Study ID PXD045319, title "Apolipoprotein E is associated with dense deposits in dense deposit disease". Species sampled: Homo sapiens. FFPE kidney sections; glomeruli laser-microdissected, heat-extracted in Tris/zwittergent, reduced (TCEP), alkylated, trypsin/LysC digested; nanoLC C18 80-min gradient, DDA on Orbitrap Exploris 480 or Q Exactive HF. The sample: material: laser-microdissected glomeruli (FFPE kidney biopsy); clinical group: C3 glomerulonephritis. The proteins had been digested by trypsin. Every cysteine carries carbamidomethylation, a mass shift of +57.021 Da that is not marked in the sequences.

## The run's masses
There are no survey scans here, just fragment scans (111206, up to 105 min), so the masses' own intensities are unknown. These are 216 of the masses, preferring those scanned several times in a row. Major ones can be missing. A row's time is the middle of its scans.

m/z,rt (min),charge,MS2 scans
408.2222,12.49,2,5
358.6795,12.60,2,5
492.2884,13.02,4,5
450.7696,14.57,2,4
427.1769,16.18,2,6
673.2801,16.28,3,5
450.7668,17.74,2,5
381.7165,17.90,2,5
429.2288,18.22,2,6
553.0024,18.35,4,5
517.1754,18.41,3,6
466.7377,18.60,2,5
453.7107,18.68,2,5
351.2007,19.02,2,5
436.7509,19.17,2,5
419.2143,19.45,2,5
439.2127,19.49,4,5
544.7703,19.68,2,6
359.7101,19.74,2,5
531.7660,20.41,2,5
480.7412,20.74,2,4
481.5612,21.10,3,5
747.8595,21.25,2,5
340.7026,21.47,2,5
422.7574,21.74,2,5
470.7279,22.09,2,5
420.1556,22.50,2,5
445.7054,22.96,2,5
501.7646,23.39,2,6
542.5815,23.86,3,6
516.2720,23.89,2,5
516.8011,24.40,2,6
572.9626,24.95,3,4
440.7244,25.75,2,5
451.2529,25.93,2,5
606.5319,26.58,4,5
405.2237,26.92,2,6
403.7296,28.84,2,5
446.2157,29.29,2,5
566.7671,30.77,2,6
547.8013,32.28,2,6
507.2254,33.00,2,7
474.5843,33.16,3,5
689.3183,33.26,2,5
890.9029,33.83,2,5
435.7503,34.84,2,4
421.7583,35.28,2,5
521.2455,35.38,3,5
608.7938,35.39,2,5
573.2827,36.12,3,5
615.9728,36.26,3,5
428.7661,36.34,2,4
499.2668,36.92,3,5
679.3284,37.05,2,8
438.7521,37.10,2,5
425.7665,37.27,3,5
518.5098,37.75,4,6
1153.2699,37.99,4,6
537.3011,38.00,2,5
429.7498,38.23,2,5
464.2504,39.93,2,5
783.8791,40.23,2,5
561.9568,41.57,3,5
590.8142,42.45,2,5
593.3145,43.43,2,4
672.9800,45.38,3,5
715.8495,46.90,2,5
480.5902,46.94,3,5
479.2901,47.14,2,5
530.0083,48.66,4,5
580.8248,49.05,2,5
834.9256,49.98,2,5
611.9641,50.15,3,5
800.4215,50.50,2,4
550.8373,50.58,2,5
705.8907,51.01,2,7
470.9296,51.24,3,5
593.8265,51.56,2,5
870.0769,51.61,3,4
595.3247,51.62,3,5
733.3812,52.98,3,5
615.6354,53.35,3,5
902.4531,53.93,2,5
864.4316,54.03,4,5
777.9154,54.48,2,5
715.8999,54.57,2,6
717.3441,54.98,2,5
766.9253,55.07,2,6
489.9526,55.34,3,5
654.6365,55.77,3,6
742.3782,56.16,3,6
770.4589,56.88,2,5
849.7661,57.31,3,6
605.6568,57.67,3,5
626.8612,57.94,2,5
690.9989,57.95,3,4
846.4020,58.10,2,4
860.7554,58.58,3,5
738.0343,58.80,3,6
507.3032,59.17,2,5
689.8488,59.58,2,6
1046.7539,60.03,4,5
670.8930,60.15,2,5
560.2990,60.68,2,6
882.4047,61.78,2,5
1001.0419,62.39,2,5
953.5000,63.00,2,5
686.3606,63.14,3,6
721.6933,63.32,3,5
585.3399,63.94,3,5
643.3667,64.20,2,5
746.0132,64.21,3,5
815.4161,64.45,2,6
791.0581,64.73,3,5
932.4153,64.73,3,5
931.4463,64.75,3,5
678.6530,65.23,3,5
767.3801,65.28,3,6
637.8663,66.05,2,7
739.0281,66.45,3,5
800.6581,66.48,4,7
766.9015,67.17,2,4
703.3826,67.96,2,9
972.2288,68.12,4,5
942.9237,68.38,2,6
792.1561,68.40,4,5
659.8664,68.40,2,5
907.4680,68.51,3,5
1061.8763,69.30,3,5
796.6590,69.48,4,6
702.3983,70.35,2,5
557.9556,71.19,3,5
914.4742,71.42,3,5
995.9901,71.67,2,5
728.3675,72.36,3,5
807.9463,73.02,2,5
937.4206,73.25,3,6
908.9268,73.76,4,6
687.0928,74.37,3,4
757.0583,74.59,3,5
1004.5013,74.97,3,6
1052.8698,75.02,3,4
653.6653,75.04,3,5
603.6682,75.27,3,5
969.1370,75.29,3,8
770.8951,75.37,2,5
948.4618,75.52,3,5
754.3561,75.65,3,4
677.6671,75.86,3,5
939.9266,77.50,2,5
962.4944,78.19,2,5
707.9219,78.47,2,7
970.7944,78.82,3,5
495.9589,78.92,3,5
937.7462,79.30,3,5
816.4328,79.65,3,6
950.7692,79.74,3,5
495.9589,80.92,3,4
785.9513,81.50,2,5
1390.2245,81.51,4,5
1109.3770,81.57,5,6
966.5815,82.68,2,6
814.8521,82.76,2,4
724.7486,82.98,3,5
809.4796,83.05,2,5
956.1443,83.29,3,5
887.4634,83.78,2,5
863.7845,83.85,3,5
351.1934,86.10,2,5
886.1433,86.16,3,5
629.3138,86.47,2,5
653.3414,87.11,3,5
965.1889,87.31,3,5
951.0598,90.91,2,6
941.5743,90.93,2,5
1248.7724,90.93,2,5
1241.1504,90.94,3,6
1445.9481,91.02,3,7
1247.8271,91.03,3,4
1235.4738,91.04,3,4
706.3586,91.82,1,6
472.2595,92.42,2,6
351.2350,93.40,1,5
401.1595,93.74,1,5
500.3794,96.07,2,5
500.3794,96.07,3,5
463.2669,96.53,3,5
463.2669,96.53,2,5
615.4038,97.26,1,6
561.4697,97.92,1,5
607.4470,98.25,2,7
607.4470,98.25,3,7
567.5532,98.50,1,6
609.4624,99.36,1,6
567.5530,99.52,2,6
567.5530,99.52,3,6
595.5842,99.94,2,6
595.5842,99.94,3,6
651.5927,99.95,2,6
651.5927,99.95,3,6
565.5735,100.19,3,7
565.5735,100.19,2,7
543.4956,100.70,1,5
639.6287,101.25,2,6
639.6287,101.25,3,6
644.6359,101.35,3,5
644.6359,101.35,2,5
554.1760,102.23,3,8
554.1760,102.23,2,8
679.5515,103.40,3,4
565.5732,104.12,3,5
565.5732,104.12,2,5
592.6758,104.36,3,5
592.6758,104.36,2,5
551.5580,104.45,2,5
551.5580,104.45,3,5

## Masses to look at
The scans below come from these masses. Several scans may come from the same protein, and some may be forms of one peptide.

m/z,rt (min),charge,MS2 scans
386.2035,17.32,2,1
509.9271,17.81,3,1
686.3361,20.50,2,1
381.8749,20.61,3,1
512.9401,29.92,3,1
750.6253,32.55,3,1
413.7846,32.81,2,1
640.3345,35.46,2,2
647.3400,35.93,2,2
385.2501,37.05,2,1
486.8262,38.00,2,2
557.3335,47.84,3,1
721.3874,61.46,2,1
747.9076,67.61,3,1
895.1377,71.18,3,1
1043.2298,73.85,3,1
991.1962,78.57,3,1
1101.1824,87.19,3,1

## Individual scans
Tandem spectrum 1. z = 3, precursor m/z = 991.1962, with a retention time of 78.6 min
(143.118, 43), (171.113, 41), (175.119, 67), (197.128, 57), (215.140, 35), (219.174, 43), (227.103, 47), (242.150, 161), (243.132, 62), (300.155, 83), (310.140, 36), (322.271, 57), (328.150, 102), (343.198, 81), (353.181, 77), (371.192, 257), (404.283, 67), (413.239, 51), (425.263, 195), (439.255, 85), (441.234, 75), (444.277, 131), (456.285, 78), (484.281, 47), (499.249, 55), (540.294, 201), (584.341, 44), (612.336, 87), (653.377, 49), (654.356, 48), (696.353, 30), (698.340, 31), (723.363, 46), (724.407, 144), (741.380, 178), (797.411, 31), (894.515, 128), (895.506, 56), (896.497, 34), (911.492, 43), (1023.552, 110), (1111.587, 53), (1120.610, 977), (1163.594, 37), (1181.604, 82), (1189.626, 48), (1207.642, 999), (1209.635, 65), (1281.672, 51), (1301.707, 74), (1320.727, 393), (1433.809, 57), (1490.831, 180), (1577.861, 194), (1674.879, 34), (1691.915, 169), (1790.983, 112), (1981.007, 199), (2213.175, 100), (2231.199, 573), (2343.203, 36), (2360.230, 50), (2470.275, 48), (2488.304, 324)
Sequences that fit: {"AGLELGAEPETIVNSGLISPEGLAIDHIR": "99%"}
Protein: Nidogen-2 (NID2, Q14112)
Marked peaks:
(143.118, 43) (internal-GL-CO), (171.113, 41) (internal-GL), (175.119, 67) (y_1), (197.128, 57) (internal-TI-H2O), (215.140, 35) (internal-TI), (219.174, 43) (unassigned), (227.103, 47) (internal-EP), (242.150, 161) (b_3), (243.132, 62) (internal-LE), (300.155, 83) (internal-GLE), (310.140, 36) (internal-PET-H2O), (322.271, 57) (unassigned), (328.150, 102) (internal-PET), (343.198, 81) (a_4), (353.181, 77) (b_4-H2O), (371.192, 257) (b_4), (404.283, 67) (unassigned), (413.239, 51) (internal-GLEL), (425.263, 195) (y_3), (439.255, 85) (unassigned), (441.234, 75) (internal-PETI), (444.277, 131) (unassigned), (456.285, 78) (unassigned), (484.281, 47) (b_5), (499.249, 55) (unassigned), (540.294, 201) (unassigned), (584.341, 44) (a_7), (612.336, 87) (b_7), (653.377, 49) (y_5), (654.356, 48) (unassigned), (696.353, 30) (unassigned), (698.340, 31) (unassigned), (723.363, 46) (b_8-H2O), (724.407, 144) (y_6), (741.380, 178) (b_8), (797.411, 31) (unassigned), (894.515, 128) (y_8), (895.506, 56) (unassigned), (896.497, 34) (unassigned), (911.492, 43) (unassigned), (1023.552, 110) (y_9), (1111.587, 53) (unassigned), (1120.610, 977) (y_10), (1163.594, 37) (b_12-H2O), (1181.604, 82) (b_12), (1189.626, 48) (y_11-H2O), (1207.642, 999) (y_11), (1209.635, 65) (unassigned), (1281.672, 51) (unassigned), (1301.707, 74) (unassigned), (1320.727, 393) (y_12), (1433.809, 57) (y_13), (1490.831, 180) (y_14), (1577.861, 194) (y_15), (1674.879, 34) (y_16-NH3), (1691.915, 169) (y_16), (1790.983, 112) (y_17), (1981.007, 199) (unassigned), (2213.175, 100) (y_21-H2O), (2231.199, 573) (y_21), (2343.203, 36) (y_22-NH3), (2360.230, 50) (y_22), (2470.275, 48) (y_24-H2O), (2488.304, 324) (y_24)

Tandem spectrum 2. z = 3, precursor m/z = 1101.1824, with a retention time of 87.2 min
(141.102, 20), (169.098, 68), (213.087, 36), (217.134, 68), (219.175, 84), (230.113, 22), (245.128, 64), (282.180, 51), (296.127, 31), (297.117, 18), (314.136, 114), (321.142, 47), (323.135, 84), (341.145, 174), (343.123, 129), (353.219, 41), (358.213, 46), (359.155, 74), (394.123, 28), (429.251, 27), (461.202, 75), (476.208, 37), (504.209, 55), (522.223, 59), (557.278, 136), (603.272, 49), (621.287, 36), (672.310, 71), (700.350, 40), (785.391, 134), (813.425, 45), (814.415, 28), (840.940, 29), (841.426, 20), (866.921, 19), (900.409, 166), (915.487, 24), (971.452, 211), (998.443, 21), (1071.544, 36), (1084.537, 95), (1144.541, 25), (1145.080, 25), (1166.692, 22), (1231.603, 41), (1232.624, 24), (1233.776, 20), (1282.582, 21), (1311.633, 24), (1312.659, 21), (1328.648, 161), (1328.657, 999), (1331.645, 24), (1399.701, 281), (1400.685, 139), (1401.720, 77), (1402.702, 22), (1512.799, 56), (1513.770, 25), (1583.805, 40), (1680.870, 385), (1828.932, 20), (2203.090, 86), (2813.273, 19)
Sequences that fit: {"ETQYVDYDFPTDFPAIAPFLADIDTSHGR": "99%"}
Protein: Nidogen-2 (NID2, Q14112)
Marked peaks:
(141.102, 20) (internal-PA-CO), (169.098, 68) (internal-PA), (213.087, 36) (b_2-H2O), (217.134, 68) (internal-FP-CO), (219.175, 84) (unassigned), (230.113, 22) (internal-TQ), (245.128, 64) (internal-FP), (282.180, 51) (internal-PAI), (296.127, 31) (unassigned), (297.117, 18) (unassigned), (314.136, 114) (internal-PTD), (321.142, 47) (unassigned), (323.135, 84) (unassigned), (341.145, 174) (b_3-H2O), (343.123, 129) (unassigned), (353.219, 41) (internal-PAIA), (358.213, 46) (internal-PFL), (359.155, 74) (b_3), (394.123, 28) (internal-DYD), (429.251, 27) (internal-FPAI), (461.202, 75) (internal-DFPT), (476.208, 37) (unassigned), (504.209, 55) (b_4-H2O), (522.223, 59) (b_4), (557.278, 136) (y_5), (603.272, 49) (b_5-H2O), (621.287, 36) (b_5), (672.310, 71) (y_6), (700.350, 40) (y_13^2+), (785.391, 134) (y_7), (813.425, 45) (unassigned), (814.415, 28) (unassigned), (840.940, 29) (y_16^2+), (841.426, 20) (unassigned), (866.921, 19) (unassigned), (900.409, 166) (y_8), (915.487, 24) (unassigned), (971.452, 211) (y_9), (998.443, 21) (unassigned), (1071.544, 36) (unassigned), (1084.537, 95) (y_10), (1144.541, 25) (unassigned), (1145.080, 25) (unassigned), (1166.692, 22) (unassigned), (1231.603, 41) (y_11), (1232.624, 24) (unassigned), (1233.776, 20) (unassigned), (1282.582, 21) (unassigned), (1311.633, 24) (y_12-NH3), (1312.659, 21) (unassigned), (1328.648, 161) (unassigned), (1328.657, 999) (y_12), (1331.645, 24) (unassigned), (1399.701, 281) (y_13), (1400.685, 139) (unassigned), (1401.720, 77) (unassigned), (1402.702, 22) (unassigned), (1512.799, 56) (y_14), (1513.770, 25) (unassigned), (1583.805, 40) (y_15), (1680.870, 385) (y_16), (1828.932, 20) (unassigned), (2203.090, 86) (unassigned), (2813.273, 19) (unassigned)

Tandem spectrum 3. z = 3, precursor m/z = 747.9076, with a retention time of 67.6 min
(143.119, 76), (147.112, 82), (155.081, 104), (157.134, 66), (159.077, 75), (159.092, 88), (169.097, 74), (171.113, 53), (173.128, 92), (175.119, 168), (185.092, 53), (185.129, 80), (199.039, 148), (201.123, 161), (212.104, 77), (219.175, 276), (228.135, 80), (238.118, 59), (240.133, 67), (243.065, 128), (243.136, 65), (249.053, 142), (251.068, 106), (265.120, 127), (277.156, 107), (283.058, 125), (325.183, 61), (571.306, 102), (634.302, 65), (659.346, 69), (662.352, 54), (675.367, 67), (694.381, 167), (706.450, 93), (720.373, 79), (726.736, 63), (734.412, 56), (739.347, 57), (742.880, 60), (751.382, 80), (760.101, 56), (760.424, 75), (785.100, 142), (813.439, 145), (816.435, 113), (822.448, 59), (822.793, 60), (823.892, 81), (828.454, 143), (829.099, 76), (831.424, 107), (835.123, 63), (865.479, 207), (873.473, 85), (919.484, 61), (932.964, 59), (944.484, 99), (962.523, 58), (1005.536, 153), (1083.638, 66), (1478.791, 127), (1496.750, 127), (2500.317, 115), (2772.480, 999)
Sequences that fit: no confident match

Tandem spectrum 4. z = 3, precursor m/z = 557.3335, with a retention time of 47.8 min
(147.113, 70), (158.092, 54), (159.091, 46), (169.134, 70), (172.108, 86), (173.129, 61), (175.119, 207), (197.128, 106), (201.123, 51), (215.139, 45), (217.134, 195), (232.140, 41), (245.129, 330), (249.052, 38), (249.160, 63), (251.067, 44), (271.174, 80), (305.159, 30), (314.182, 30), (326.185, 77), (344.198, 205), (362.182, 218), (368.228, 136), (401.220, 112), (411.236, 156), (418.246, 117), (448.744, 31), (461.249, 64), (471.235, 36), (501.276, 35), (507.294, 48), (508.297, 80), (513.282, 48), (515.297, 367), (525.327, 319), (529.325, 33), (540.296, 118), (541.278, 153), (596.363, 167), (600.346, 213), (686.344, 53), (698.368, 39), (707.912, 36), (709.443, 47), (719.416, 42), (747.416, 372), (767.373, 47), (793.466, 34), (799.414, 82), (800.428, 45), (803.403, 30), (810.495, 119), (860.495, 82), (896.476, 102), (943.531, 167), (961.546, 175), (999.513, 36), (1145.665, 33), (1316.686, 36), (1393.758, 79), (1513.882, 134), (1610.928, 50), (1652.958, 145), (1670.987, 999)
Sequences that fit: {"RVASSVFITLAPPRR": "99%"}
Protein: Filamin-binding LIM protein 1 (FBLIM1, Q8WUP2)
Marked peaks:
(147.113, 70) (unassigned), (158.092, 54) (y_1-NH3), (159.091, 46) (unassigned), (169.134, 70) (unassigned), (172.108, 86) (unassigned), (173.129, 61) (unassigned), (175.119, 207) (y_1), (197.128, 106) (unassigned), (201.123, 51) (unassigned), (215.139, 45) (unassigned), (217.134, 195) (unassigned), (232.140, 41) (unassigned), (245.129, 330) (unassigned), (249.052, 38) (unassigned), (249.160, 63) (unassigned), (251.067, 44) (unassigned), (271.174, 80) (unassigned), (305.159, 30) (unassigned), (314.182, 30) (unassigned), (326.185, 77) (unassigned), (344.198, 205) (unassigned), (362.182, 218) (unassigned), (368.228, 136) (unassigned), (401.220, 112) (unassigned), (411.236, 156) (unassigned), (418.246, 117) (unassigned), (448.744, 31) (unassigned), (461.249, 64) (unassigned), (471.235, 36) (unassigned), (501.276, 35) (b_5), (507.294, 48) (unassigned), (508.297, 80) (y_4-NH3), (513.282, 48) (unassigned), (515.297, 367) (unassigned), (525.327, 319) (y_4), (529.325, 33) (unassigned), (540.296, 118) (unassigned), (541.278, 153) (unassigned), (596.363, 167) (y_5), (600.346, 213) (b_6), (686.344, 53) (unassigned), (698.368, 39) (unassigned), (707.912, 36) (y_13^2+), (709.443, 47) (y_6), (719.416, 42) (a_7), (747.416, 372) (b_7), (767.373, 47) (unassigned), (793.466, 34) (y_7-NH3), (799.414, 82) (unassigned), (800.428, 45) (unassigned), (803.403, 30) (unassigned), (810.495, 119) (y_7), (860.495, 82) (b_8), (896.476, 102) (unassigned), (943.531, 167) (b_9-H2O), (961.546, 175) (b_9), (999.513, 36) (unassigned), (1145.665, 33) (b_11), (1316.686, 36) (unassigned), (1393.758, 79) (unassigned), (1513.882, 134) (y_14), (1610.928, 50) (unassigned), (1652.958, 145) (unassigned), (1670.987, 999) (unassigned)

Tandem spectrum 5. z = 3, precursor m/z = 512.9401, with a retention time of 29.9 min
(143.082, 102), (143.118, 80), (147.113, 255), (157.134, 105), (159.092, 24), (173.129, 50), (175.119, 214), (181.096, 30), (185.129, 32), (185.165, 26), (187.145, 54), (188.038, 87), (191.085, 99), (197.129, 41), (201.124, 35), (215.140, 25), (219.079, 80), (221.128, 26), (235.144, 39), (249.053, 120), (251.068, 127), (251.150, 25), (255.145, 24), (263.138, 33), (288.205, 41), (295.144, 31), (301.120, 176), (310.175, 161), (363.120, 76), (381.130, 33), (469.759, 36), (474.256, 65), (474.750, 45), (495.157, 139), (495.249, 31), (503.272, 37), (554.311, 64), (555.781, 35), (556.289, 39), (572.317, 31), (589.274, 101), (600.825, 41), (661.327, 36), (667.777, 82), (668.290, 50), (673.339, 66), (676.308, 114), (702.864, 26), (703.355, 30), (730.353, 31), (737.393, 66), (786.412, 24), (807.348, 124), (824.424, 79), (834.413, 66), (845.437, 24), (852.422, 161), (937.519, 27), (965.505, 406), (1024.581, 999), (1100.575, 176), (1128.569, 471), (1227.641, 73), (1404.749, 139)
Sequences that fit: {"SRK(me)ESYSIYVYK": "30%"}
Protein: Histone H2B type 1-J (H2BC11, P06899) (or a close relative), if the peptide is right
Marked peaks:
(143.082, 102) (unassigned), (143.118, 80) (unassigned), (147.113, 255) (y_1), (157.134, 105) (unassigned), (159.092, 24) (unassigned), (173.129, 50) (unassigned), (175.119, 214) (unassigned), (181.096, 30) (unassigned), (185.129, 32) (unassigned), (185.165, 26) (unassigned), (187.145, 54) (unassigned), (188.038, 87) (unassigned), (191.085, 99) (unassigned), (197.129, 41) (unassigned), (201.124, 35) (unassigned), (215.140, 25) (unassigned), (219.079, 80) (unassigned), (221.128, 26) (unassigned), (235.144, 39) (unassigned), (249.053, 120) (unassigned), (251.068, 127) (unassigned), (251.150, 25) (unassigned), (255.145, 24) (unassigned), (263.138, 33) (unassigned), (288.205, 41) (unassigned), (295.144, 31) (unassigned), (301.120, 176) (unassigned), (310.175, 161) (y_2), (363.120, 76) (unassigned), (381.130, 33) (unassigned), (469.759, 36) (unassigned), (474.256, 65) (b_8-H2O^2+), (474.750, 45) (unassigned), (495.157, 139) (unassigned), (495.249, 31) (unassigned), (503.272, 37) (unassigned), (554.311, 64) (unassigned), (555.781, 35) (b_9-H2O^2+), (556.289, 39) (unassigned), (572.317, 31) (unassigned), (589.274, 101) (unassigned), (600.825, 41) (unassigned), (661.327, 36) (unassigned), (667.777, 82) (unassigned), (668.290, 50) (unassigned), (673.339, 66) (unassigned), (676.308, 114) (unassigned), (702.864, 26) (unassigned), (703.355, 30) (unassigned), (730.353, 31) (unassigned), (737.393, 66) (unassigned), (786.412, 24) (unassigned), (807.348, 124) (unassigned), (824.424, 79) (a_7), (834.413, 66) (b_7-H2O), (845.437, 24) (unassigned), (852.422, 161) (b_7), (937.519, 27) (unassigned), (965.505, 406) (b_8), (1024.581, 999) (unassigned), (1100.575, 176) (a_9), (1128.569, 471) (b_9), (1227.641, 73) (b_10), (1404.749, 139) (unassigned)

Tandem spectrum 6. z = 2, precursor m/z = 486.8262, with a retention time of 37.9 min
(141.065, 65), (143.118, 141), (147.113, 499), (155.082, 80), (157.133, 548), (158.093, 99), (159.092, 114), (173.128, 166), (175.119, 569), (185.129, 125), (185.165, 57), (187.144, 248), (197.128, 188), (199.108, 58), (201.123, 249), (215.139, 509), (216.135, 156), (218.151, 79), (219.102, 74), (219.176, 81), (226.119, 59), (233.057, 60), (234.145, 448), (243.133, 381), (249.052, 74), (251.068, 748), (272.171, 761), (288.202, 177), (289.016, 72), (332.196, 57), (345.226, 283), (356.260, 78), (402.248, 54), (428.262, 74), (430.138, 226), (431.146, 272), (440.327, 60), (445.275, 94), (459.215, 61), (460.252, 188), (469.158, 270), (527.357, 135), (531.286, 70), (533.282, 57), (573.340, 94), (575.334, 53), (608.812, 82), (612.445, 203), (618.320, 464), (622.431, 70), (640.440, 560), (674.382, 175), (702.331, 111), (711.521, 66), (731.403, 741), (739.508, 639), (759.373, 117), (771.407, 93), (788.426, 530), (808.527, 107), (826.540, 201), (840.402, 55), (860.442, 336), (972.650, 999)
Sequences that fit: unidentified

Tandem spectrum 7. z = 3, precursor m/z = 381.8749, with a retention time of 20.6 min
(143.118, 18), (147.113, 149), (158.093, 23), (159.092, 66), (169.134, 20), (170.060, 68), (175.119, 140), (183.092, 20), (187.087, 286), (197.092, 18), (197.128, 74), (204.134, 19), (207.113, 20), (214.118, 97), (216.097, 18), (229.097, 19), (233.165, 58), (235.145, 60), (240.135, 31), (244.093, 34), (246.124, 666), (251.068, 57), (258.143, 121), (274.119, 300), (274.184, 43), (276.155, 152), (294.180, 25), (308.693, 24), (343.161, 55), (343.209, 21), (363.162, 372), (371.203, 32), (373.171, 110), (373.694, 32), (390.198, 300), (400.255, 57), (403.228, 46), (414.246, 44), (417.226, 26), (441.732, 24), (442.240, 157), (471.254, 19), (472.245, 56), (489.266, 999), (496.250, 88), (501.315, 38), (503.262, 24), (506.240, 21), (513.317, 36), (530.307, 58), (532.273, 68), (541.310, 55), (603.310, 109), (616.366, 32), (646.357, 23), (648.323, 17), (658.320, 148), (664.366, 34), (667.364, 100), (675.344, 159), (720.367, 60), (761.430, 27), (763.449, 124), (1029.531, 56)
Sequences that fit: {"RDVAVAEEVR": "90%"}
Protein: Filamin-binding LIM protein 1 (FBLIM1, Q8WUP2)
Marked peaks:
(143.118, 18) (unassigned), (147.113, 149) (unassigned), (158.093, 23) (y_1-NH3), (159.092, 66) (unassigned), (169.134, 20) (unassigned), (170.060, 68) (unassigned), (175.119, 140) (y_1), (183.092, 20) (unassigned), (187.087, 286) (unassigned), (197.092, 18) (unassigned), (197.128, 74) (unassigned), (204.134, 19) (unassigned), (207.113, 20) (unassigned), (214.118, 97) (unassigned), (216.097, 18) (unassigned), (229.097, 19) (unassigned), (233.165, 58) (unassigned), (235.145, 60) (unassigned), (240.135, 31) (unassigned), (244.093, 34) (unassigned), (246.124, 666) (unassigned), (251.068, 57) (unassigned), (258.143, 121) (unassigned), (274.119, 300) (unassigned), (274.184, 43) (y_2), (276.155, 152) (unassigned), (294.180, 25) (unassigned), (308.693, 24) (unassigned), (343.161, 55) (unassigned), (343.209, 21) (a_3), (363.162, 372) (unassigned), (371.203, 32) (b_3), (373.171, 110) (unassigned), (373.694, 32) (unassigned), (390.198, 300) (unassigned), (400.255, 57) (unassigned), (403.228, 46) (y_3), (414.246, 44) (a_4), (417.226, 26) (unassigned), (441.732, 24) (unassigned), (442.240, 157) (b_4), (471.254, 19) (unassigned), (472.245, 56) (unassigned), (489.266, 999) (unassigned), (496.250, 88) (unassigned), (501.315, 38) (unassigned), (503.262, 24) (unassigned), (506.240, 21) (unassigned), (513.317, 36) (a_5), (530.307, 58) (unassigned), (532.273, 68) (y_4), (541.310, 55) (b_5), (603.310, 109) (y_5), (616.366, 32) (unassigned), (646.357, 23) (unassigned), (648.323, 17) (unassigned), (658.320, 148) (unassigned), (664.366, 34) (unassigned), (667.364, 100) (unassigned), (675.344, 159) (unassigned), (720.367, 60) (unassigned), (761.430, 27) (unassigned), (763.449, 124) (unassigned), (1029.531, 56) (unassigned)

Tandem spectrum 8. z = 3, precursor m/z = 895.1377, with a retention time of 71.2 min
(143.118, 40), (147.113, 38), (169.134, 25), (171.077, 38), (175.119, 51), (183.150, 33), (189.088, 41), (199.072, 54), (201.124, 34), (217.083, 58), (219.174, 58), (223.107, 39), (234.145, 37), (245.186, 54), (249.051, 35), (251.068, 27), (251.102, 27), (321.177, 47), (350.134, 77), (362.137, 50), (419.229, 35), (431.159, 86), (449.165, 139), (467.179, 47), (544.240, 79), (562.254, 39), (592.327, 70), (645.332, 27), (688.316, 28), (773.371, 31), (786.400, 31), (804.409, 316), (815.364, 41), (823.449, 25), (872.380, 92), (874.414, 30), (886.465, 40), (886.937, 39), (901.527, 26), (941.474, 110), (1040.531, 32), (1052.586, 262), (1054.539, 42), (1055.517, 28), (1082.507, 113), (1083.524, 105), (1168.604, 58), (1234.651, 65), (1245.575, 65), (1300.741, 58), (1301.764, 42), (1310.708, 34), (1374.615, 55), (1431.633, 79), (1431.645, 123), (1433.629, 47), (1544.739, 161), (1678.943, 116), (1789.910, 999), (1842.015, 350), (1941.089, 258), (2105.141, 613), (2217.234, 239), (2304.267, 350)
Sequences that fit: {"ESYSIYVYK(ac)VLKQVHPDTGISSK": "50%", "ESYSIYVYKVLK(ac)QVHPDTGISSK": "35%"}
These differ only in where the modification sits.
Protein: Histone H2B type 1-J (H2BC11, P06899) (or a close relative)
Marked peaks for the leading candidate:
(143.118, 40) (immonium K(ac)), (147.113, 38) (y_1), (169.134, 25) (unassigned), (171.077, 38) (unassigned), (175.119, 51) (unassigned), (183.150, 33) (unassigned), (189.088, 41) (a_2), (199.072, 54) (b_2-H2O), (201.124, 34) (internal-SI), (217.083, 58) (b_2), (219.174, 58) (unassigned), (223.107, 39) (internal-SY-CO), (234.145, 37) (y_2), (245.186, 54) (unassigned), (249.051, 35) (unassigned), (251.068, 27) (unassigned), (251.102, 27) (internal-SY), (321.177, 47) (y_3), (350.134, 77) (unassigned), (362.137, 50) (b_3-H2O), (419.229, 35) (unassigned), (431.159, 86) (unassigned), (449.165, 139) (b_4-H2O), (467.179, 47) (b_4), (544.240, 79) (unassigned), (562.254, 39) (b_5-H2O), (592.327, 70) (y_6), (645.332, 27) (unassigned), (688.316, 28) (unassigned), (773.371, 31) (unassigned), (786.400, 31) (y_8-H2O), (804.409, 316) (y_8), (815.364, 41) (unassigned), (823.449, 25) (unassigned), (872.380, 92) (unassigned), (874.414, 30) (unassigned), (886.465, 40) (unassigned), (886.937, 39) (unassigned), (901.527, 26) (unassigned), (941.474, 110) (y_9), (1040.531, 32) (y_10), (1052.586, 262) (y_18^2+), (1054.539, 42) (unassigned), (1055.517, 28) (unassigned), (1082.507, 113) (unassigned), (1083.524, 105) (unassigned), (1168.604, 58) (y_11), (1234.651, 65) (unassigned), (1245.575, 65) (unassigned), (1300.741, 58) (unassigned), (1301.764, 42) (unassigned), (1310.708, 34) (unassigned), (1374.615, 55) (unassigned), (1431.633, 79) (unassigned), (1431.645, 123) (unassigned), (1433.629, 47) (unassigned), (1544.739, 161) (unassigned), (1678.943, 116) (y_15), (1789.910, 999) (unassigned), (1842.015, 350) (y_16), (1941.089, 258) (y_17), (2105.141, 613) (unassigned), (2217.234, 239) (y_19), (2304.267, 350) (y_20)

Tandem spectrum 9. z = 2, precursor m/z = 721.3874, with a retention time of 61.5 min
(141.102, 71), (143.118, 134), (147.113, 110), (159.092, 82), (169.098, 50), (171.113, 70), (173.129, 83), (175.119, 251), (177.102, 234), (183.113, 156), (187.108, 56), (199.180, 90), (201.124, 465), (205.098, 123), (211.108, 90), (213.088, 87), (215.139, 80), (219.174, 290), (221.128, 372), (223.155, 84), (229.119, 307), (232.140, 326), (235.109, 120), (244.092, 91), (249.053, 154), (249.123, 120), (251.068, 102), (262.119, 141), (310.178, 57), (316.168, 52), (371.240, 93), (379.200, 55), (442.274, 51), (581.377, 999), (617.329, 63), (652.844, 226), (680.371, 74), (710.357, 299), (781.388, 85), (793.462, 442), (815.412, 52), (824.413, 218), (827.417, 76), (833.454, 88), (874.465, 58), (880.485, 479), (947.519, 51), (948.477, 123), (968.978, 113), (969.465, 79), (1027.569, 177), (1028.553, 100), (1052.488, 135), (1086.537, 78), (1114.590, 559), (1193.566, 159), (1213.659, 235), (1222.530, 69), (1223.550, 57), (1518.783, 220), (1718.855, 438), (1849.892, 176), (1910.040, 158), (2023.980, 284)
Sequences that fit: {"EVVSFSPDPLPVR": "99%"}
Protein: Cytosolic endo-beta-N-acetylglucosaminidase (ENGASE, Q8NFI3)
Marked peaks:
(141.102, 71) (unassigned), (143.118, 134) (unassigned), (147.113, 110) (unassigned), (159.092, 82) (unassigned), (169.098, 50) (unassigned), (171.113, 70) (unassigned), (173.129, 83) (unassigned), (175.119, 251) (y_1), (177.102, 234) (unassigned), (183.113, 156) (unassigned), (187.108, 56) (unassigned), (199.180, 90) (unassigned), (201.124, 465) (a_2), (205.098, 123) (unassigned), (211.108, 90) (b_2-H2O), (213.088, 87) (unassigned), (215.139, 80) (unassigned), (219.174, 290) (unassigned), (221.128, 372) (unassigned), (223.155, 84) (unassigned), (229.119, 307) (b_2), (232.140, 326) (unassigned), (235.109, 120) (unassigned), (244.092, 91) (unassigned), (249.053, 154) (unassigned), (249.123, 120) (unassigned), (251.068, 102) (unassigned), (262.119, 141) (unassigned), (310.178, 57) (b_3-H2O), (316.168, 52) (unassigned), (371.240, 93) (y_3), (379.200, 55) (unassigned), (442.274, 51) (unassigned), (581.377, 999) (y_5), (617.329, 63) (unassigned), (652.844, 226) (unassigned), (680.371, 74) (unassigned), (710.357, 299) (unassigned), (781.388, 85) (unassigned), (793.462, 442) (y_7), (815.412, 52) (unassigned), (824.413, 218) (unassigned), (827.417, 76) (unassigned), (833.454, 88) (unassigned), (874.465, 58) (unassigned), (880.485, 479) (y_8), (947.519, 51) (unassigned), (948.477, 123) (unassigned), (968.978, 113) (unassigned), (969.465, 79) (unassigned), (1027.569, 177) (unassigned), (1028.553, 100) (unassigned), (1052.488, 135) (unassigned), (1086.537, 78) (unassigned), (1114.590, 559) (y_10), (1193.566, 159) (unassigned), (1213.659, 235) (y_11), (1222.530, 69) (unassigned), (1223.550, 57) (unassigned), (1518.783, 220) (unassigned), (1718.855, 438) (unassigned), (1849.892, 176) (unassigned), (1910.040, 158) (unassigned), (2023.980, 284) (unassigned)

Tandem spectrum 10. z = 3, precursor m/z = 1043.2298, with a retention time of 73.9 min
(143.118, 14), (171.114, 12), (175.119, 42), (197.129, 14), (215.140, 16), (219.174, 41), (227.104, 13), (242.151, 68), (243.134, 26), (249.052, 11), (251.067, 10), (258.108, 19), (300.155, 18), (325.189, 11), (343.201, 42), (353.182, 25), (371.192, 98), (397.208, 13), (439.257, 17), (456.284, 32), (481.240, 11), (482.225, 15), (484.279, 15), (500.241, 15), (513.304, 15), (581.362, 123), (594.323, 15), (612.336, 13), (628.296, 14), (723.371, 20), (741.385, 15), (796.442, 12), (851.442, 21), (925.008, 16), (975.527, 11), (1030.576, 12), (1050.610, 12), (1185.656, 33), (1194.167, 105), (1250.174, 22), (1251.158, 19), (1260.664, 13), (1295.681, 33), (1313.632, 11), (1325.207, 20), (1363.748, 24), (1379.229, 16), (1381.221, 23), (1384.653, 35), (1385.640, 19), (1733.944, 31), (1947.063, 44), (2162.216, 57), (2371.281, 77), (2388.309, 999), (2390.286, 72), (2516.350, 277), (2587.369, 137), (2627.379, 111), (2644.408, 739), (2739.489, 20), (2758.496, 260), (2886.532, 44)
Relative to scan 1, the neutral mass is about 156.10 Da heavier. Shared peaks include that scan's b_3, b_4, b_5, b_7, b_8 and y_1. Shifted by that mass: scan 1's y_3 to 581.362 (y_4 here), y_8 to 1050.610 (y_9 here), y_11 to 1363.748 (y_12 here), y_15 to 1733.944 (y_16 here), y_17 to 1947.063 (y_18 here).
Sequences that fit: {"AGLELGAEPETIVNSGLISPEGLAIDHIRR": "90%"}
Protein: Nidogen-2 (NID2, Q14112)
Marked peaks:
(143.118, 14) (internal-GL-CO), (171.114, 12) (internal-GL), (175.119, 42) (y_1), (197.129, 14) (internal-TI-H2O), (215.140, 16) (internal-TI), (219.174, 41) (unassigned), (227.104, 13) (internal-EP), (242.151, 68) (b_3), (243.134, 26) (internal-LE), (249.052, 11) (unassigned), (251.067, 10) (unassigned), (258.108, 19) (internal-GAE), (300.155, 18) (internal-GLE), (325.189, 11) (unassigned), (343.201, 42) (unassigned), (353.182, 25) (b_4-H2O), (371.192, 98) (b_4), (397.208, 13) (internal-PEGL), (439.257, 17) (unassigned), (456.284, 32) (a_5), (481.240, 11) (unassigned), (482.225, 15) (unassigned), (484.279, 15) (b_5), (500.241, 15) (unassigned), (513.304, 15) (unassigned), (581.362, 123) (y_4), (594.323, 15) (b_7-H2O), (612.336, 13) (b_7), (628.296, 14) (unassigned), (723.371, 20) (b_8-H2O), (741.385, 15) (b_8), (796.442, 12) (unassigned), (851.442, 21) (unassigned), (925.008, 16) (unassigned), (975.527, 11) (unassigned), (1030.576, 12) (y_19^2+), (1050.610, 12) (y_9), (1185.656, 33) (y_22-NH3^2+), (1194.167, 105) (y_22^2+), (1250.174, 22) (y_23-NH3^2+), (1251.158, 19) (unassigned), (1260.664, 13) (unassigned), (1295.681, 33) (unassigned), (1313.632, 11) (unassigned), (1325.207, 20) (unassigned), (1363.748, 24) (y_12), (1379.229, 16) (y_26^2+), (1381.221, 23) (unassigned), (1384.653, 35) (unassigned), (1385.640, 19) (unassigned), (1733.944, 31) (y_16), (1947.063, 44) (y_18), (2162.216, 57) (unassigned), (2371.281, 77) (unassigned), (2388.309, 999) (unassigned), (2390.286, 72) (unassigned), (2516.350, 277) (y_23), (2587.369, 137) (y_24), (2627.379, 111) (y_25-NH3), (2644.408, 739) (y_25), (2739.489, 20) (y_26-H2O), (2758.496, 260) (unassigned), (2886.532, 44) (y_27)

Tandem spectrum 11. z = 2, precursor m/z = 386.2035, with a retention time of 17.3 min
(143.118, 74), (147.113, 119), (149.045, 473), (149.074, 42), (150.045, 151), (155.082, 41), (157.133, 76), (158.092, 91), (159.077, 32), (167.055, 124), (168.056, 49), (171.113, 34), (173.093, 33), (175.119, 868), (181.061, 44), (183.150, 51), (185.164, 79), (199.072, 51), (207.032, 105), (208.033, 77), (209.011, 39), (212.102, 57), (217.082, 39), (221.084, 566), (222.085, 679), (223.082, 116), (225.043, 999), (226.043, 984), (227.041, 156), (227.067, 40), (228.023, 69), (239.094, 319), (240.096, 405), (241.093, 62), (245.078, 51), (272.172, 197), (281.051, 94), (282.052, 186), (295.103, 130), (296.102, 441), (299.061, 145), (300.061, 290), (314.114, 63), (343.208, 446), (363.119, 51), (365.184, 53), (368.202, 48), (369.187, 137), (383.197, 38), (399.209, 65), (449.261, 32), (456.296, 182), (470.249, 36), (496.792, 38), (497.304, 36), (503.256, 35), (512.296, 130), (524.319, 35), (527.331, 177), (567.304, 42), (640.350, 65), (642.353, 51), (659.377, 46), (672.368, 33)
Sequences that fit: {"EDAIAPR": "99%"}
Protein: Endothelial cell-selective adhesion molecule (ESAM, Q96AP7)
Marked peaks:
(143.118, 74) (unassigned), (147.113, 119) (unassigned), (149.045, 473) (unassigned), (149.074, 42) (unassigned), (150.045, 151) (unassigned), (155.082, 41) (unassigned), (157.133, 76) (unassigned), (158.092, 91) (y_1-NH3), (159.077, 32) (unassigned), (167.055, 124) (unassigned), (168.056, 49) (unassigned), (171.113, 34) (unassigned), (173.093, 33) (unassigned), (175.119, 868) (y_1), (181.061, 44) (unassigned), (183.150, 51) (unassigned), (185.164, 79) (unassigned), (199.072, 51) (unassigned), (207.032, 105) (unassigned), (208.033, 77) (unassigned), (209.011, 39) (unassigned), (212.102, 57) (unassigned), (217.082, 39) (a_2), (221.084, 566) (unassigned), (222.085, 679) (unassigned), (223.082, 116) (unassigned), (225.043, 999) (unassigned), (226.043, 984) (unassigned), (227.041, 156) (unassigned), (227.067, 40) (b_2-H2O), (228.023, 69) (unassigned), (239.094, 319) (unassigned), (240.096, 405) (unassigned), (241.093, 62) (unassigned), (245.078, 51) (b_2), (272.172, 197) (y_2), (281.051, 94) (unassigned), (282.052, 186) (unassigned), (295.103, 130) (unassigned), (296.102, 441) (unassigned), (299.061, 145) (unassigned), (300.061, 290) (unassigned), (314.114, 63) (unassigned), (343.208, 446) (y_3), (363.119, 51) (unassigned), (365.184, 53) (unassigned), (368.202, 48) (unassigned), (369.187, 137) (unassigned), (383.197, 38) (unassigned), (399.209, 65) (unassigned), (449.261, 32) (unassigned), (456.296, 182) (y_4), (470.249, 36) (unassigned), (496.792, 38) (unassigned), (497.304, 36) (unassigned), (503.256, 35) (unassigned), (512.296, 130) (unassigned), (524.319, 35) (unassigned), (527.331, 177) (y_5), (567.304, 42) (unassigned), (640.350, 65) (unassigned), (642.353, 51) (y_6), (659.377, 46) (unassigned), (672.368, 33) (unassigned)

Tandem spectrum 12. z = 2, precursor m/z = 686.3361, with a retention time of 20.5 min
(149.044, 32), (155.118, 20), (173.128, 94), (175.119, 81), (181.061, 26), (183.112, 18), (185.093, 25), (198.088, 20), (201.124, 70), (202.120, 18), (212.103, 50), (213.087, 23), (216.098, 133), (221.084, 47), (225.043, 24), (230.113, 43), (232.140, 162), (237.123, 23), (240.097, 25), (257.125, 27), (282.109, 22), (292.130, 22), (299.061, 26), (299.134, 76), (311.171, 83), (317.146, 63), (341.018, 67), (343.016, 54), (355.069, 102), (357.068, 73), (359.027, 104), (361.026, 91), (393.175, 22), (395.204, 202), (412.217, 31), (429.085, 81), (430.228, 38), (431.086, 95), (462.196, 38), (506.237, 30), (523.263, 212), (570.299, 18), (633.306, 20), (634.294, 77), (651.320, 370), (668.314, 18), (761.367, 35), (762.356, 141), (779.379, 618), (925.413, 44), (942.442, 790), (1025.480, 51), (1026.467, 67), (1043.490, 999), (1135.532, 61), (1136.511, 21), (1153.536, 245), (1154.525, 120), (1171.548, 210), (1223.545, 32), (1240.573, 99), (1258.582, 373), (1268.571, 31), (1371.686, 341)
Sequences that fit: {"ISQTYQQQYGR": "99%"}
Protein: Annexin A4 (ANXA4, P09525)
Marked peaks:
(149.044, 32) (unassigned), (155.118, 20) (unassigned), (173.128, 94) (a_2), (175.119, 81) (y_1), (181.061, 26) (unassigned), (183.112, 18) (b_2-H2O), (185.093, 25) (unassigned), (198.088, 20) (internal-SQ-H2O), (201.124, 70) (b_2), (202.120, 18) (internal-QT-CO), (212.103, 50) (internal-QT-H2O), (213.087, 23) (unassigned), (216.098, 133) (internal-SQ), (221.084, 47) (unassigned), (225.043, 24) (unassigned), (230.113, 43) (internal-QT), (232.140, 162) (y_2), (237.123, 23) (unassigned), (240.097, 25) (unassigned), (257.125, 27) (internal-QQ), (282.109, 22) (unassigned), (292.130, 22) (internal-YQ), (299.061, 26) (unassigned), (299.134, 76) (internal-SQT-H2O), (311.171, 83) (b_3-H2O), (317.146, 63) (internal-SQT), (341.018, 67) (unassigned), (343.016, 54) (unassigned), (355.069, 102) (unassigned), (357.068, 73) (unassigned), (359.027, 104) (unassigned), (361.026, 91) (unassigned), (393.175, 22) (internal-QTY), (395.204, 202) (y_3), (412.217, 31) (b_4-H2O), (429.085, 81) (unassigned), (430.228, 38) (b_4), (431.086, 95) (unassigned), (462.196, 38) (unassigned), (506.237, 30) (y_4-NH3), (523.263, 212) (y_4), (570.299, 18) (unassigned), (633.306, 20) (unassigned), (634.294, 77) (y_5-NH3), (651.320, 370) (y_5), (668.314, 18) (unassigned), (761.367, 35) (unassigned), (762.356, 141) (y_6-NH3), (779.379, 618) (y_6), (925.413, 44) (y_7-NH3), (942.442, 790) (y_7), (1025.480, 51) (y_8-H2O), (1026.467, 67) (y_8-NH3), (1043.490, 999) (y_8), (1135.532, 61) (unassigned), (1136.511, 21) (unassigned), (1153.536, 245) (y_9-H2O), (1154.525, 120) (y_9-NH3), (1171.548, 210) (y_9), (1223.545, 32) (unassigned), (1240.573, 99) (y_10-H2O), (1258.582, 373) (y_10), (1268.571, 31) (unassigned), (1371.686, 341) (unassigned)

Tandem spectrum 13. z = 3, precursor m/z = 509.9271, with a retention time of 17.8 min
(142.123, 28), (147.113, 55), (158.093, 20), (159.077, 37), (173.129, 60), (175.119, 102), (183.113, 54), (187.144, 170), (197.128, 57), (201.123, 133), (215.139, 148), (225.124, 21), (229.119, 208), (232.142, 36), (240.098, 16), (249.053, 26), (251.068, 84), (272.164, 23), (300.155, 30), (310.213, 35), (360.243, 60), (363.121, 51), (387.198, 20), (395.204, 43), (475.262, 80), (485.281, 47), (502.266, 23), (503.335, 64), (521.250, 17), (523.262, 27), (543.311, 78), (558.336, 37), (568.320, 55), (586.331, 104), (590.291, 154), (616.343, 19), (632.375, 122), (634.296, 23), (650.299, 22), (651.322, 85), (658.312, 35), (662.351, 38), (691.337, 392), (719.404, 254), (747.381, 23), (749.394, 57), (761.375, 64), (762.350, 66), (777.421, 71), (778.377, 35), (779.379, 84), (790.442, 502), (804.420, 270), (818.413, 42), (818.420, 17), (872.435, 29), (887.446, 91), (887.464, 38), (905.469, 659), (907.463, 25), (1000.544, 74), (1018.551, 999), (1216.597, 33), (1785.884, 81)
Relative to scan 12, the neutral mass is about 156.10 Da heavier. Recurring here: scan 12's y_1, y_2, y_3, y_4, y_5 and y_6. Moved by the same mass: scan 12's b_4 to 586.331 (b_5 here).
Sequences that fit: {"RISQTYQQQYGR": "90%"}
Protein: Annexin A4 (ANXA4, P09525)
Marked peaks:
(142.123, 28) (unassigned), (147.113, 55) (unassigned), (158.093, 20) (y_1-NH3), (159.077, 37) (unassigned), (173.129, 60) (unassigned), (175.119, 102) (y_1), (183.113, 54) (unassigned), (187.144, 170) (unassigned), (197.128, 57) (unassigned), (201.123, 133) (unassigned), (215.139, 148) (unassigned), (225.124, 21) (unassigned), (229.119, 208) (unassigned), (232.142, 36) (y_2), (240.098, 16) (unassigned), (249.053, 26) (unassigned), (251.068, 84) (unassigned), (272.164, 23) (unassigned), (300.155, 30) (unassigned), (310.213, 35) (unassigned), (360.243, 60) (unassigned), (363.121, 51) (unassigned), (387.198, 20) (unassigned), (395.204, 43) (y_3), (475.262, 80) (unassigned), (485.281, 47) (b_4), (502.266, 23) (unassigned), (503.335, 64) (unassigned), (521.250, 17) (unassigned), (523.262, 27) (y_4), (543.311, 78) (unassigned), (558.336, 37) (a_5), (568.320, 55) (b_5-H2O), (586.331, 104) (b_5), (590.291, 154) (unassigned), (616.343, 19) (unassigned), (632.375, 122) (unassigned), (634.296, 23) (y_5-NH3), (650.299, 22) (unassigned), (651.322, 85) (y_5), (658.312, 35) (unassigned), (662.351, 38) (unassigned), (691.337, 392) (unassigned), (719.404, 254) (unassigned), (747.381, 23) (unassigned), (749.394, 57) (b_6), (761.375, 64) (unassigned), (762.350, 66) (y_6-NH3), (777.421, 71) (unassigned), (778.377, 35) (unassigned), (779.379, 84) (y_6), (790.442, 502) (unassigned), (804.420, 270) (unassigned), (818.413, 42) (unassigned), (818.420, 17) (unassigned), (872.435, 29) (unassigned), (887.446, 91) (unassigned), (887.464, 38) (unassigned), (905.469, 659) (unassigned), (907.463, 25) (unassigned), (1000.544, 74) (unassigned), (1018.551, 999) (unassigned), (1216.597, 33) (unassigned), (1785.884, 81) (unassigned)
Probable co-eluting peptide: LDASESLRK, charge 2, m/z 509.78; its peaks: y_1 147.113, b_2 229.119, b_3 300.155, y_5 632.375, y_6 719.404, y_7 790.442, y_8 905.469

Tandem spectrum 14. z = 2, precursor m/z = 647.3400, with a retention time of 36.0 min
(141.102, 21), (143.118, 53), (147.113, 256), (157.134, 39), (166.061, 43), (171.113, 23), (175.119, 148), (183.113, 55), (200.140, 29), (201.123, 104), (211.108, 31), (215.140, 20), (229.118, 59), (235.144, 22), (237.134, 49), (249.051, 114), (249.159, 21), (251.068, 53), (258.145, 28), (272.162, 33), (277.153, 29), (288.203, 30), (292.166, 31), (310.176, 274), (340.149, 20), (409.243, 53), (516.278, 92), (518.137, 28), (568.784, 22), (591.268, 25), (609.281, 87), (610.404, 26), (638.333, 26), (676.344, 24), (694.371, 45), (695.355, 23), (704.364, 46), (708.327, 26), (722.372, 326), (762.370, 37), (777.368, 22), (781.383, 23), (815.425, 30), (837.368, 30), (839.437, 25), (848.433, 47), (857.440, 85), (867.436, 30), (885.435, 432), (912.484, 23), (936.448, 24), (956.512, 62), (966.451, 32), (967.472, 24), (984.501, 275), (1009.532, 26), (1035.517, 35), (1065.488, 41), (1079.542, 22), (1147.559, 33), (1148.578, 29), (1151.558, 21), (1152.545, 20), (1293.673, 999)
Sequences that fit: {"K(me)ESYSIYVYK": "90%"}
Protein: Histone H2B type 1-J (H2BC11, P06899) (or a close relative)
Marked peaks:
(141.102, 21) (unassigned), (143.118, 53) (unassigned), (147.113, 256) (y_1), (157.134, 39) (unassigned), (166.061, 43) (unassigned), (171.113, 23) (unassigned), (175.119, 148) (unassigned), (183.113, 55) (unassigned), (200.140, 29) (unassigned), (201.123, 104) (unassigned), (211.108, 31) (unassigned), (215.140, 20) (unassigned), (229.118, 59) (unassigned), (235.144, 22) (unassigned), (237.134, 49) (unassigned), (249.051, 114) (unassigned), (249.159, 21) (unassigned), (251.068, 53) (unassigned), (258.145, 28) (unassigned), (272.162, 33) (b_2), (277.153, 29) (unassigned), (288.203, 30) (unassigned), (292.166, 31) (y_2-H2O), (310.176, 274) (y_2), (340.149, 20) (unassigned), (409.243, 53) (y_3), (516.278, 92) (unassigned), (518.137, 28) (unassigned), (568.784, 22) (unassigned), (591.268, 25) (unassigned), (609.281, 87) (b_5), (610.404, 26) (unassigned), (638.333, 26) (p-H2O^2+), (676.344, 24) (unassigned), (694.371, 45) (a_6), (695.355, 23) (unassigned), (704.364, 46) (b_6-H2O), (708.327, 26) (unassigned), (722.372, 326) (b_6), (762.370, 37) (unassigned), (777.368, 22) (unassigned), (781.383, 23) (unassigned), (815.425, 30) (unassigned), (837.368, 30) (unassigned), (839.437, 25) (unassigned), (848.433, 47) (unassigned), (857.440, 85) (a_7), (867.436, 30) (unassigned), (885.435, 432) (b_7), (912.484, 23) (unassigned), (936.448, 24) (unassigned), (956.512, 62) (a_8), (966.451, 32) (unassigned), (967.472, 24) (b_8-NH3), (984.501, 275) (b_8), (1009.532, 26) (unassigned), (1035.517, 35) (unassigned), (1065.488, 41) (unassigned), (1079.542, 22) (unassigned), (1147.559, 33) (b_9), (1148.578, 29) (unassigned), (1151.558, 21) (y_9), (1152.545, 20) (unassigned), (1293.673, 999) (p)

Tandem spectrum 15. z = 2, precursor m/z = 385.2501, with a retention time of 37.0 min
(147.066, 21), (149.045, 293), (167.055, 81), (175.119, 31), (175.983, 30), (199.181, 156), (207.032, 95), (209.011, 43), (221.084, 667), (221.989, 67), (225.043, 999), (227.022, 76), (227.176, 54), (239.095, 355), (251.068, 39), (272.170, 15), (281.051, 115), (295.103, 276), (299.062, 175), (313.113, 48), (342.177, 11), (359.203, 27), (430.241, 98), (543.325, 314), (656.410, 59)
Sequences that fit: {"LLLASPR": "99%"}
Protein: Protein-arginine deiminase type-4 (PADI4, Q9UM07) (or a close relative)
Marked peaks:
(147.066, 21) (unassigned), (149.045, 293) (unassigned), (167.055, 81) (unassigned), (175.119, 31) (y_1), (175.983, 30) (unassigned), (199.181, 156) (a_2), (207.032, 95) (unassigned), (209.011, 43) (unassigned), (221.084, 667) (unassigned), (221.989, 67) (unassigned), (225.043, 999) (unassigned), (227.022, 76) (unassigned), (227.176, 54) (b_2), (239.095, 355) (unassigned), (251.068, 39) (unassigned), (272.170, 15) (y_2), (281.051, 115) (unassigned), (295.103, 276) (unassigned), (299.062, 175) (unassigned), (313.113, 48) (unassigned), (342.177, 11) (y_3-NH3), (359.203, 27) (y_3), (430.241, 98) (y_4), (543.325, 314) (y_5), (656.410, 59) (y_6)

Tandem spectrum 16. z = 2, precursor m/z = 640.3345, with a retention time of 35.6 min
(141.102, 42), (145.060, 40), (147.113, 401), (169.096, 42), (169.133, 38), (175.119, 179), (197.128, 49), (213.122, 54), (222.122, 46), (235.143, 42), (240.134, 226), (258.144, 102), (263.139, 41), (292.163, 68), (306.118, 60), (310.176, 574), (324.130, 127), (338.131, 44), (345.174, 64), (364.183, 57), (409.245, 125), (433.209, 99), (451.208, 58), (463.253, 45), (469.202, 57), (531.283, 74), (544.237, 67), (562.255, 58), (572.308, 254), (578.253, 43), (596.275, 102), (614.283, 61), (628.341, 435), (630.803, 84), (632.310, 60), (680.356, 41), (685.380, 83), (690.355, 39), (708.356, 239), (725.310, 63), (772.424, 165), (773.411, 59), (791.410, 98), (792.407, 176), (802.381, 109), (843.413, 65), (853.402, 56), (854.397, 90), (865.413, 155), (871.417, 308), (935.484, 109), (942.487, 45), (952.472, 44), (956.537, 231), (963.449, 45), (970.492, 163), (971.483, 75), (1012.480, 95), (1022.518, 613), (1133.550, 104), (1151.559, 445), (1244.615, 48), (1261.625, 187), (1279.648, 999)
Against scan 14, this peptide measures about 14.01 Da lighter. The peaks in common include that scan's y_1, y_2, y_3 and y_9. Moved by the same mass: that scan's b_2 to 258.144, b_6 to 708.356, b_7 to 871.417, b_8 to 970.492, b_9 to 1133.550.
Sequences that fit: {"KESYSIYVYK": "99%"}
Protein: Histone H2B type 1-J (H2BC11, P06899) (or a close relative)
Marked peaks:
(141.102, 42) (unassigned), (145.060, 40) (unassigned), (147.113, 401) (y_1), (169.096, 42) (unassigned), (169.133, 38) (unassigned), (175.119, 179) (unassigned), (197.128, 49) (unassigned), (213.122, 54) (unassigned), (222.122, 46) (unassigned), (235.143, 42) (internal-YV-CO), (240.134, 226) (b_2-H2O), (258.144, 102) (b_2), (263.139, 41) (internal-YV), (292.163, 68) (y_2-H2O), (306.118, 60) (unassigned), (310.176, 574) (y_2), (324.130, 127) (unassigned), (338.131, 44) (unassigned), (345.174, 64) (b_3), (364.183, 57) (unassigned), (409.245, 125) (y_3), (433.209, 99) (unassigned), (451.208, 58) (unassigned), (463.253, 45) (internal-SIYV), (469.202, 57) (unassigned), (531.283, 74) (unassigned), (544.237, 67) (unassigned), (562.255, 58) (unassigned), (572.308, 254) (y_4), (578.253, 43) (unassigned), (596.275, 102) (unassigned), (614.283, 61) (unassigned), (628.341, 435) (unassigned), (630.803, 84) (unassigned), (632.310, 60) (unassigned), (680.356, 41) (unassigned), (685.380, 83) (unassigned), (690.355, 39) (unassigned), (708.356, 239) (b_6), (725.310, 63) (unassigned), (772.424, 165) (y_6), (773.411, 59) (unassigned), (791.410, 98) (unassigned), (792.407, 176) (unassigned), (802.381, 109) (unassigned), (843.413, 65) (unassigned), (853.402, 56) (b_7-H2O), (854.397, 90) (b_7-NH3), (865.413, 155) (unassigned), (871.417, 308) (b_7), (935.484, 109) (y_7), (942.487, 45) (a_8), (952.472, 44) (b_8-H2O), (956.537, 231) (unassigned), (963.449, 45) (unassigned), (970.492, 163) (b_8), (971.483, 75) (unassigned), (1012.480, 95) (unassigned), (1022.518, 613) (y_8), (1133.550, 104) (b_9), (1151.559, 445) (y_9), (1244.615, 48) (unassigned), (1261.625, 187) (unassigned), (1279.648, 999) (p)

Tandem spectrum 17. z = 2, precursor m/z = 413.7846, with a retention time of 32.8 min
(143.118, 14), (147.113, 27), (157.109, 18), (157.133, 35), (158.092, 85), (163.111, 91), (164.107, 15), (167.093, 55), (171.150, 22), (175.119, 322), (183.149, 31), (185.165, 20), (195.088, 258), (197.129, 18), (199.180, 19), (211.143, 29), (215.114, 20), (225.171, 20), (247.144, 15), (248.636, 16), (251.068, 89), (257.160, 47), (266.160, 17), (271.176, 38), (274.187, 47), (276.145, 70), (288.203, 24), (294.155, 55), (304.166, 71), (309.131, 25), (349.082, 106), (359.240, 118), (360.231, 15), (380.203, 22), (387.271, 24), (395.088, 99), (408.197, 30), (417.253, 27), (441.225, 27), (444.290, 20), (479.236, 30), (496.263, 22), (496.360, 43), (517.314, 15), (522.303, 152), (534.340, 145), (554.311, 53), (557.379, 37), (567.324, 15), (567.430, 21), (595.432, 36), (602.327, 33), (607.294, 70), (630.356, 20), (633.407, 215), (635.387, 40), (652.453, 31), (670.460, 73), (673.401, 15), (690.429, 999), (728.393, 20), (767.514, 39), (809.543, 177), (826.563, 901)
Sequences that fit: {"RLILVGR": "90%"}
Protein: GTPase IMAP family member 1 (GIMAP1, Q8WWP7)
Marked peaks:
(143.118, 14) (unassigned), (147.113, 27) (unassigned), (157.109, 18) (y_1-H2O), (157.133, 35) (unassigned), (158.092, 85) (y_1-NH3), (163.111, 91) (unassigned), (164.107, 15) (unassigned), (167.093, 55) (unassigned), (171.150, 22) (unassigned), (175.119, 322) (y_1), (183.149, 31) (unassigned), (185.165, 20) (unassigned), (195.088, 258) (unassigned), (197.129, 18) (unassigned), (199.180, 19) (unassigned), (211.143, 29) (unassigned), (215.114, 20) (y_2-NH3), (225.171, 20) (unassigned), (247.144, 15) (unassigned), (248.636, 16) (unassigned), (251.068, 89) (unassigned), (257.160, 47) (unassigned), (266.160, 17) (unassigned), (271.176, 38) (unassigned), (274.187, 47) (unassigned), (276.145, 70) (unassigned), (288.203, 24) (unassigned), (294.155, 55) (unassigned), (304.166, 71) (unassigned), (309.131, 25) (unassigned), (349.082, 106) (unassigned), (359.240, 118) (unassigned), (360.231, 15) (unassigned), (380.203, 22) (unassigned), (387.271, 24) (unassigned), (395.088, 99) (unassigned), (408.197, 30) (unassigned), (417.253, 27) (unassigned), (441.225, 27) (unassigned), (444.290, 20) (y_4), (479.236, 30) (unassigned), (496.263, 22) (unassigned), (496.360, 43) (b_4), (517.314, 15) (unassigned), (522.303, 152) (unassigned), (534.340, 145) (unassigned), (554.311, 53) (unassigned), (557.379, 37) (y_5), (567.324, 15) (unassigned), (567.430, 21) (a_5), (595.432, 36) (b_5), (602.327, 33) (unassigned), (607.294, 70) (unassigned), (630.356, 20) (unassigned), (633.407, 215) (unassigned), (635.387, 40) (unassigned), (652.453, 31) (b_6), (670.460, 73) (y_6), (673.401, 15) (unassigned), (690.429, 999) (unassigned), (728.393, 20) (unassigned), (767.514, 39) (unassigned), (809.543, 177) (unassigned), (826.563, 901) (p)
Probable co-eluting peptide: HGVFLVR, charge 2, m/z 414.25; its peaks: b_2 195.088, y_2 274.187, b_3 294.155, y_3 387.271, b_4 441.225, y_4 534.340, b_5 554.311, y_5 633.407, y_6 690.429

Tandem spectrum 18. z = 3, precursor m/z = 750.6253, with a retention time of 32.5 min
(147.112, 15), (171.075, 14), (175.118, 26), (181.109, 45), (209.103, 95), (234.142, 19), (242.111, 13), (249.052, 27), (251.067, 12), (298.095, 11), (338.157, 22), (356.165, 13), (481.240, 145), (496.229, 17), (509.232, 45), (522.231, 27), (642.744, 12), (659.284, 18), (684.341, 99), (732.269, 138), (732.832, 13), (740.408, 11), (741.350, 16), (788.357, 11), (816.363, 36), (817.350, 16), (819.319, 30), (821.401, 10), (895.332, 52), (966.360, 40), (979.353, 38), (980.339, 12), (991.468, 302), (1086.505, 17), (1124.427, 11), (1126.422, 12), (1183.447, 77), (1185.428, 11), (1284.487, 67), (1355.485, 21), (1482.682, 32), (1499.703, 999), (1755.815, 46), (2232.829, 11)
Sequences that fit: {"HAFCTDYATGFCCHCQSK": "99%"}
Protein: Nidogen-2 (NID2, Q14112)
Marked peaks:
(147.112, 15) (y_1), (171.075, 14) (unassigned), (175.118, 26) (unassigned), (181.109, 45) (a_2), (209.103, 95) (b_2), (234.142, 19) (y_2), (242.111, 13) (unassigned), (249.052, 27) (unassigned), (251.067, 12) (unassigned), (298.095, 11) (unassigned), (338.157, 22) (b_3-H2O), (356.165, 13) (b_3), (481.240, 145) (unassigned), (496.229, 17) (unassigned), (509.232, 45) (unassigned), (522.231, 27) (y_4), (642.744, 12) (y_10^2+), (659.284, 18) (y_5), (684.341, 99) (unassigned), (732.269, 138) (b_6), (732.832, 13) (unassigned), (740.408, 11) (unassigned), (741.350, 16) (unassigned), (788.357, 11) (unassigned), (816.363, 36) (unassigned), (817.350, 16) (unassigned), (819.319, 30) (y_6), (821.401, 10) (unassigned), (895.332, 52) (b_7), (966.360, 40) (b_8), (979.353, 38) (y_7), (980.339, 12) (unassigned), (991.468, 302) (unassigned), (1086.505, 17) (unassigned), (1124.427, 11) (b_10), (1126.422, 12) (y_8), (1183.447, 77) (y_9), (1185.428, 11) (unassigned), (1284.487, 67) (y_10), (1355.485, 21) (unassigned), (1482.682, 32) (unassigned), (1499.703, 999) (unassigned), (1755.815, 46) (unassigned), (2232.829, 11) (unassigned)

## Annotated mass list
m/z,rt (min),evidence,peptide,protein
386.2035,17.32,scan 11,EDAIAPR,ESAM
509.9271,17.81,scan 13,RISQTYQQQYGR,ANXA4
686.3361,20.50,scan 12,ISQTYQQQYGR,ANXA4
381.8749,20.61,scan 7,RDVAVAEEVR,FBLIM1
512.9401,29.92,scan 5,SRK(me)ESYSIYVYK (only a guess),"H2BC11 (or a close relative), if the peptide is right"
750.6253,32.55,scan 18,HAFCTDYATGFCCHCQSK,NID2
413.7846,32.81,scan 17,RLILVGR,GIMAP1
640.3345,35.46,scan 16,KESYSIYVYK,H2BC11 (or a close relative)
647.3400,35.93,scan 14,K(me)ESYSIYVYK,H2BC11 (or a close relative)
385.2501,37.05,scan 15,LLLASPR,PADI4 (or a close relative)
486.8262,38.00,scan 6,unknown,-
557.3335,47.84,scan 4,RVASSVFITLAPPRR,FBLIM1
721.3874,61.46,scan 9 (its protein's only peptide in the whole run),EVVSFSPDPLPVR,ENGASE (rests on one peptide)
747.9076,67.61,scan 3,unknown,-
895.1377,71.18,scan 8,ESYSIYVYK(ac)VLKQVHPDTGISSK (site uncertain),H2BC11 (or a close relative)
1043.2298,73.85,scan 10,AGLELGAEPETIVNSGLISPEGLAIDHIRR,NID2
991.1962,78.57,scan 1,AGLELGAEPETIVNSGLISPEGLAIDHIR,NID2
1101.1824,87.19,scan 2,ETQYVDYDFPTDFPAIAPFLADIDTSHGR,NID2

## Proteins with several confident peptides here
- Scans 1, 2, 10 and 18: 4 peptides of Nidogen-2 (NID2, Q14112). These scans cover residues 91-119, 498-515 and 1169-1198 of its 1375 residues.
- Scans 4 and 7: 2 peptides of Filamin-binding LIM protein 1 (FBLIM1, Q8WUP2). These scans cover residues 8-31 of its 373 residues.
- Scans 8, 14 and 16: 2 peptides of Histone H2B type 1-J (H2BC11, P06899). These scans cover residues 35-58 of its 126 residues. Each could also come from a close relative. Scan 5 may belong here too.
- Scans 12 and 13: 2 peptides of Annexin A4 (ANXA4, P09525). These scans cover residues 123-134 of its 319 residues.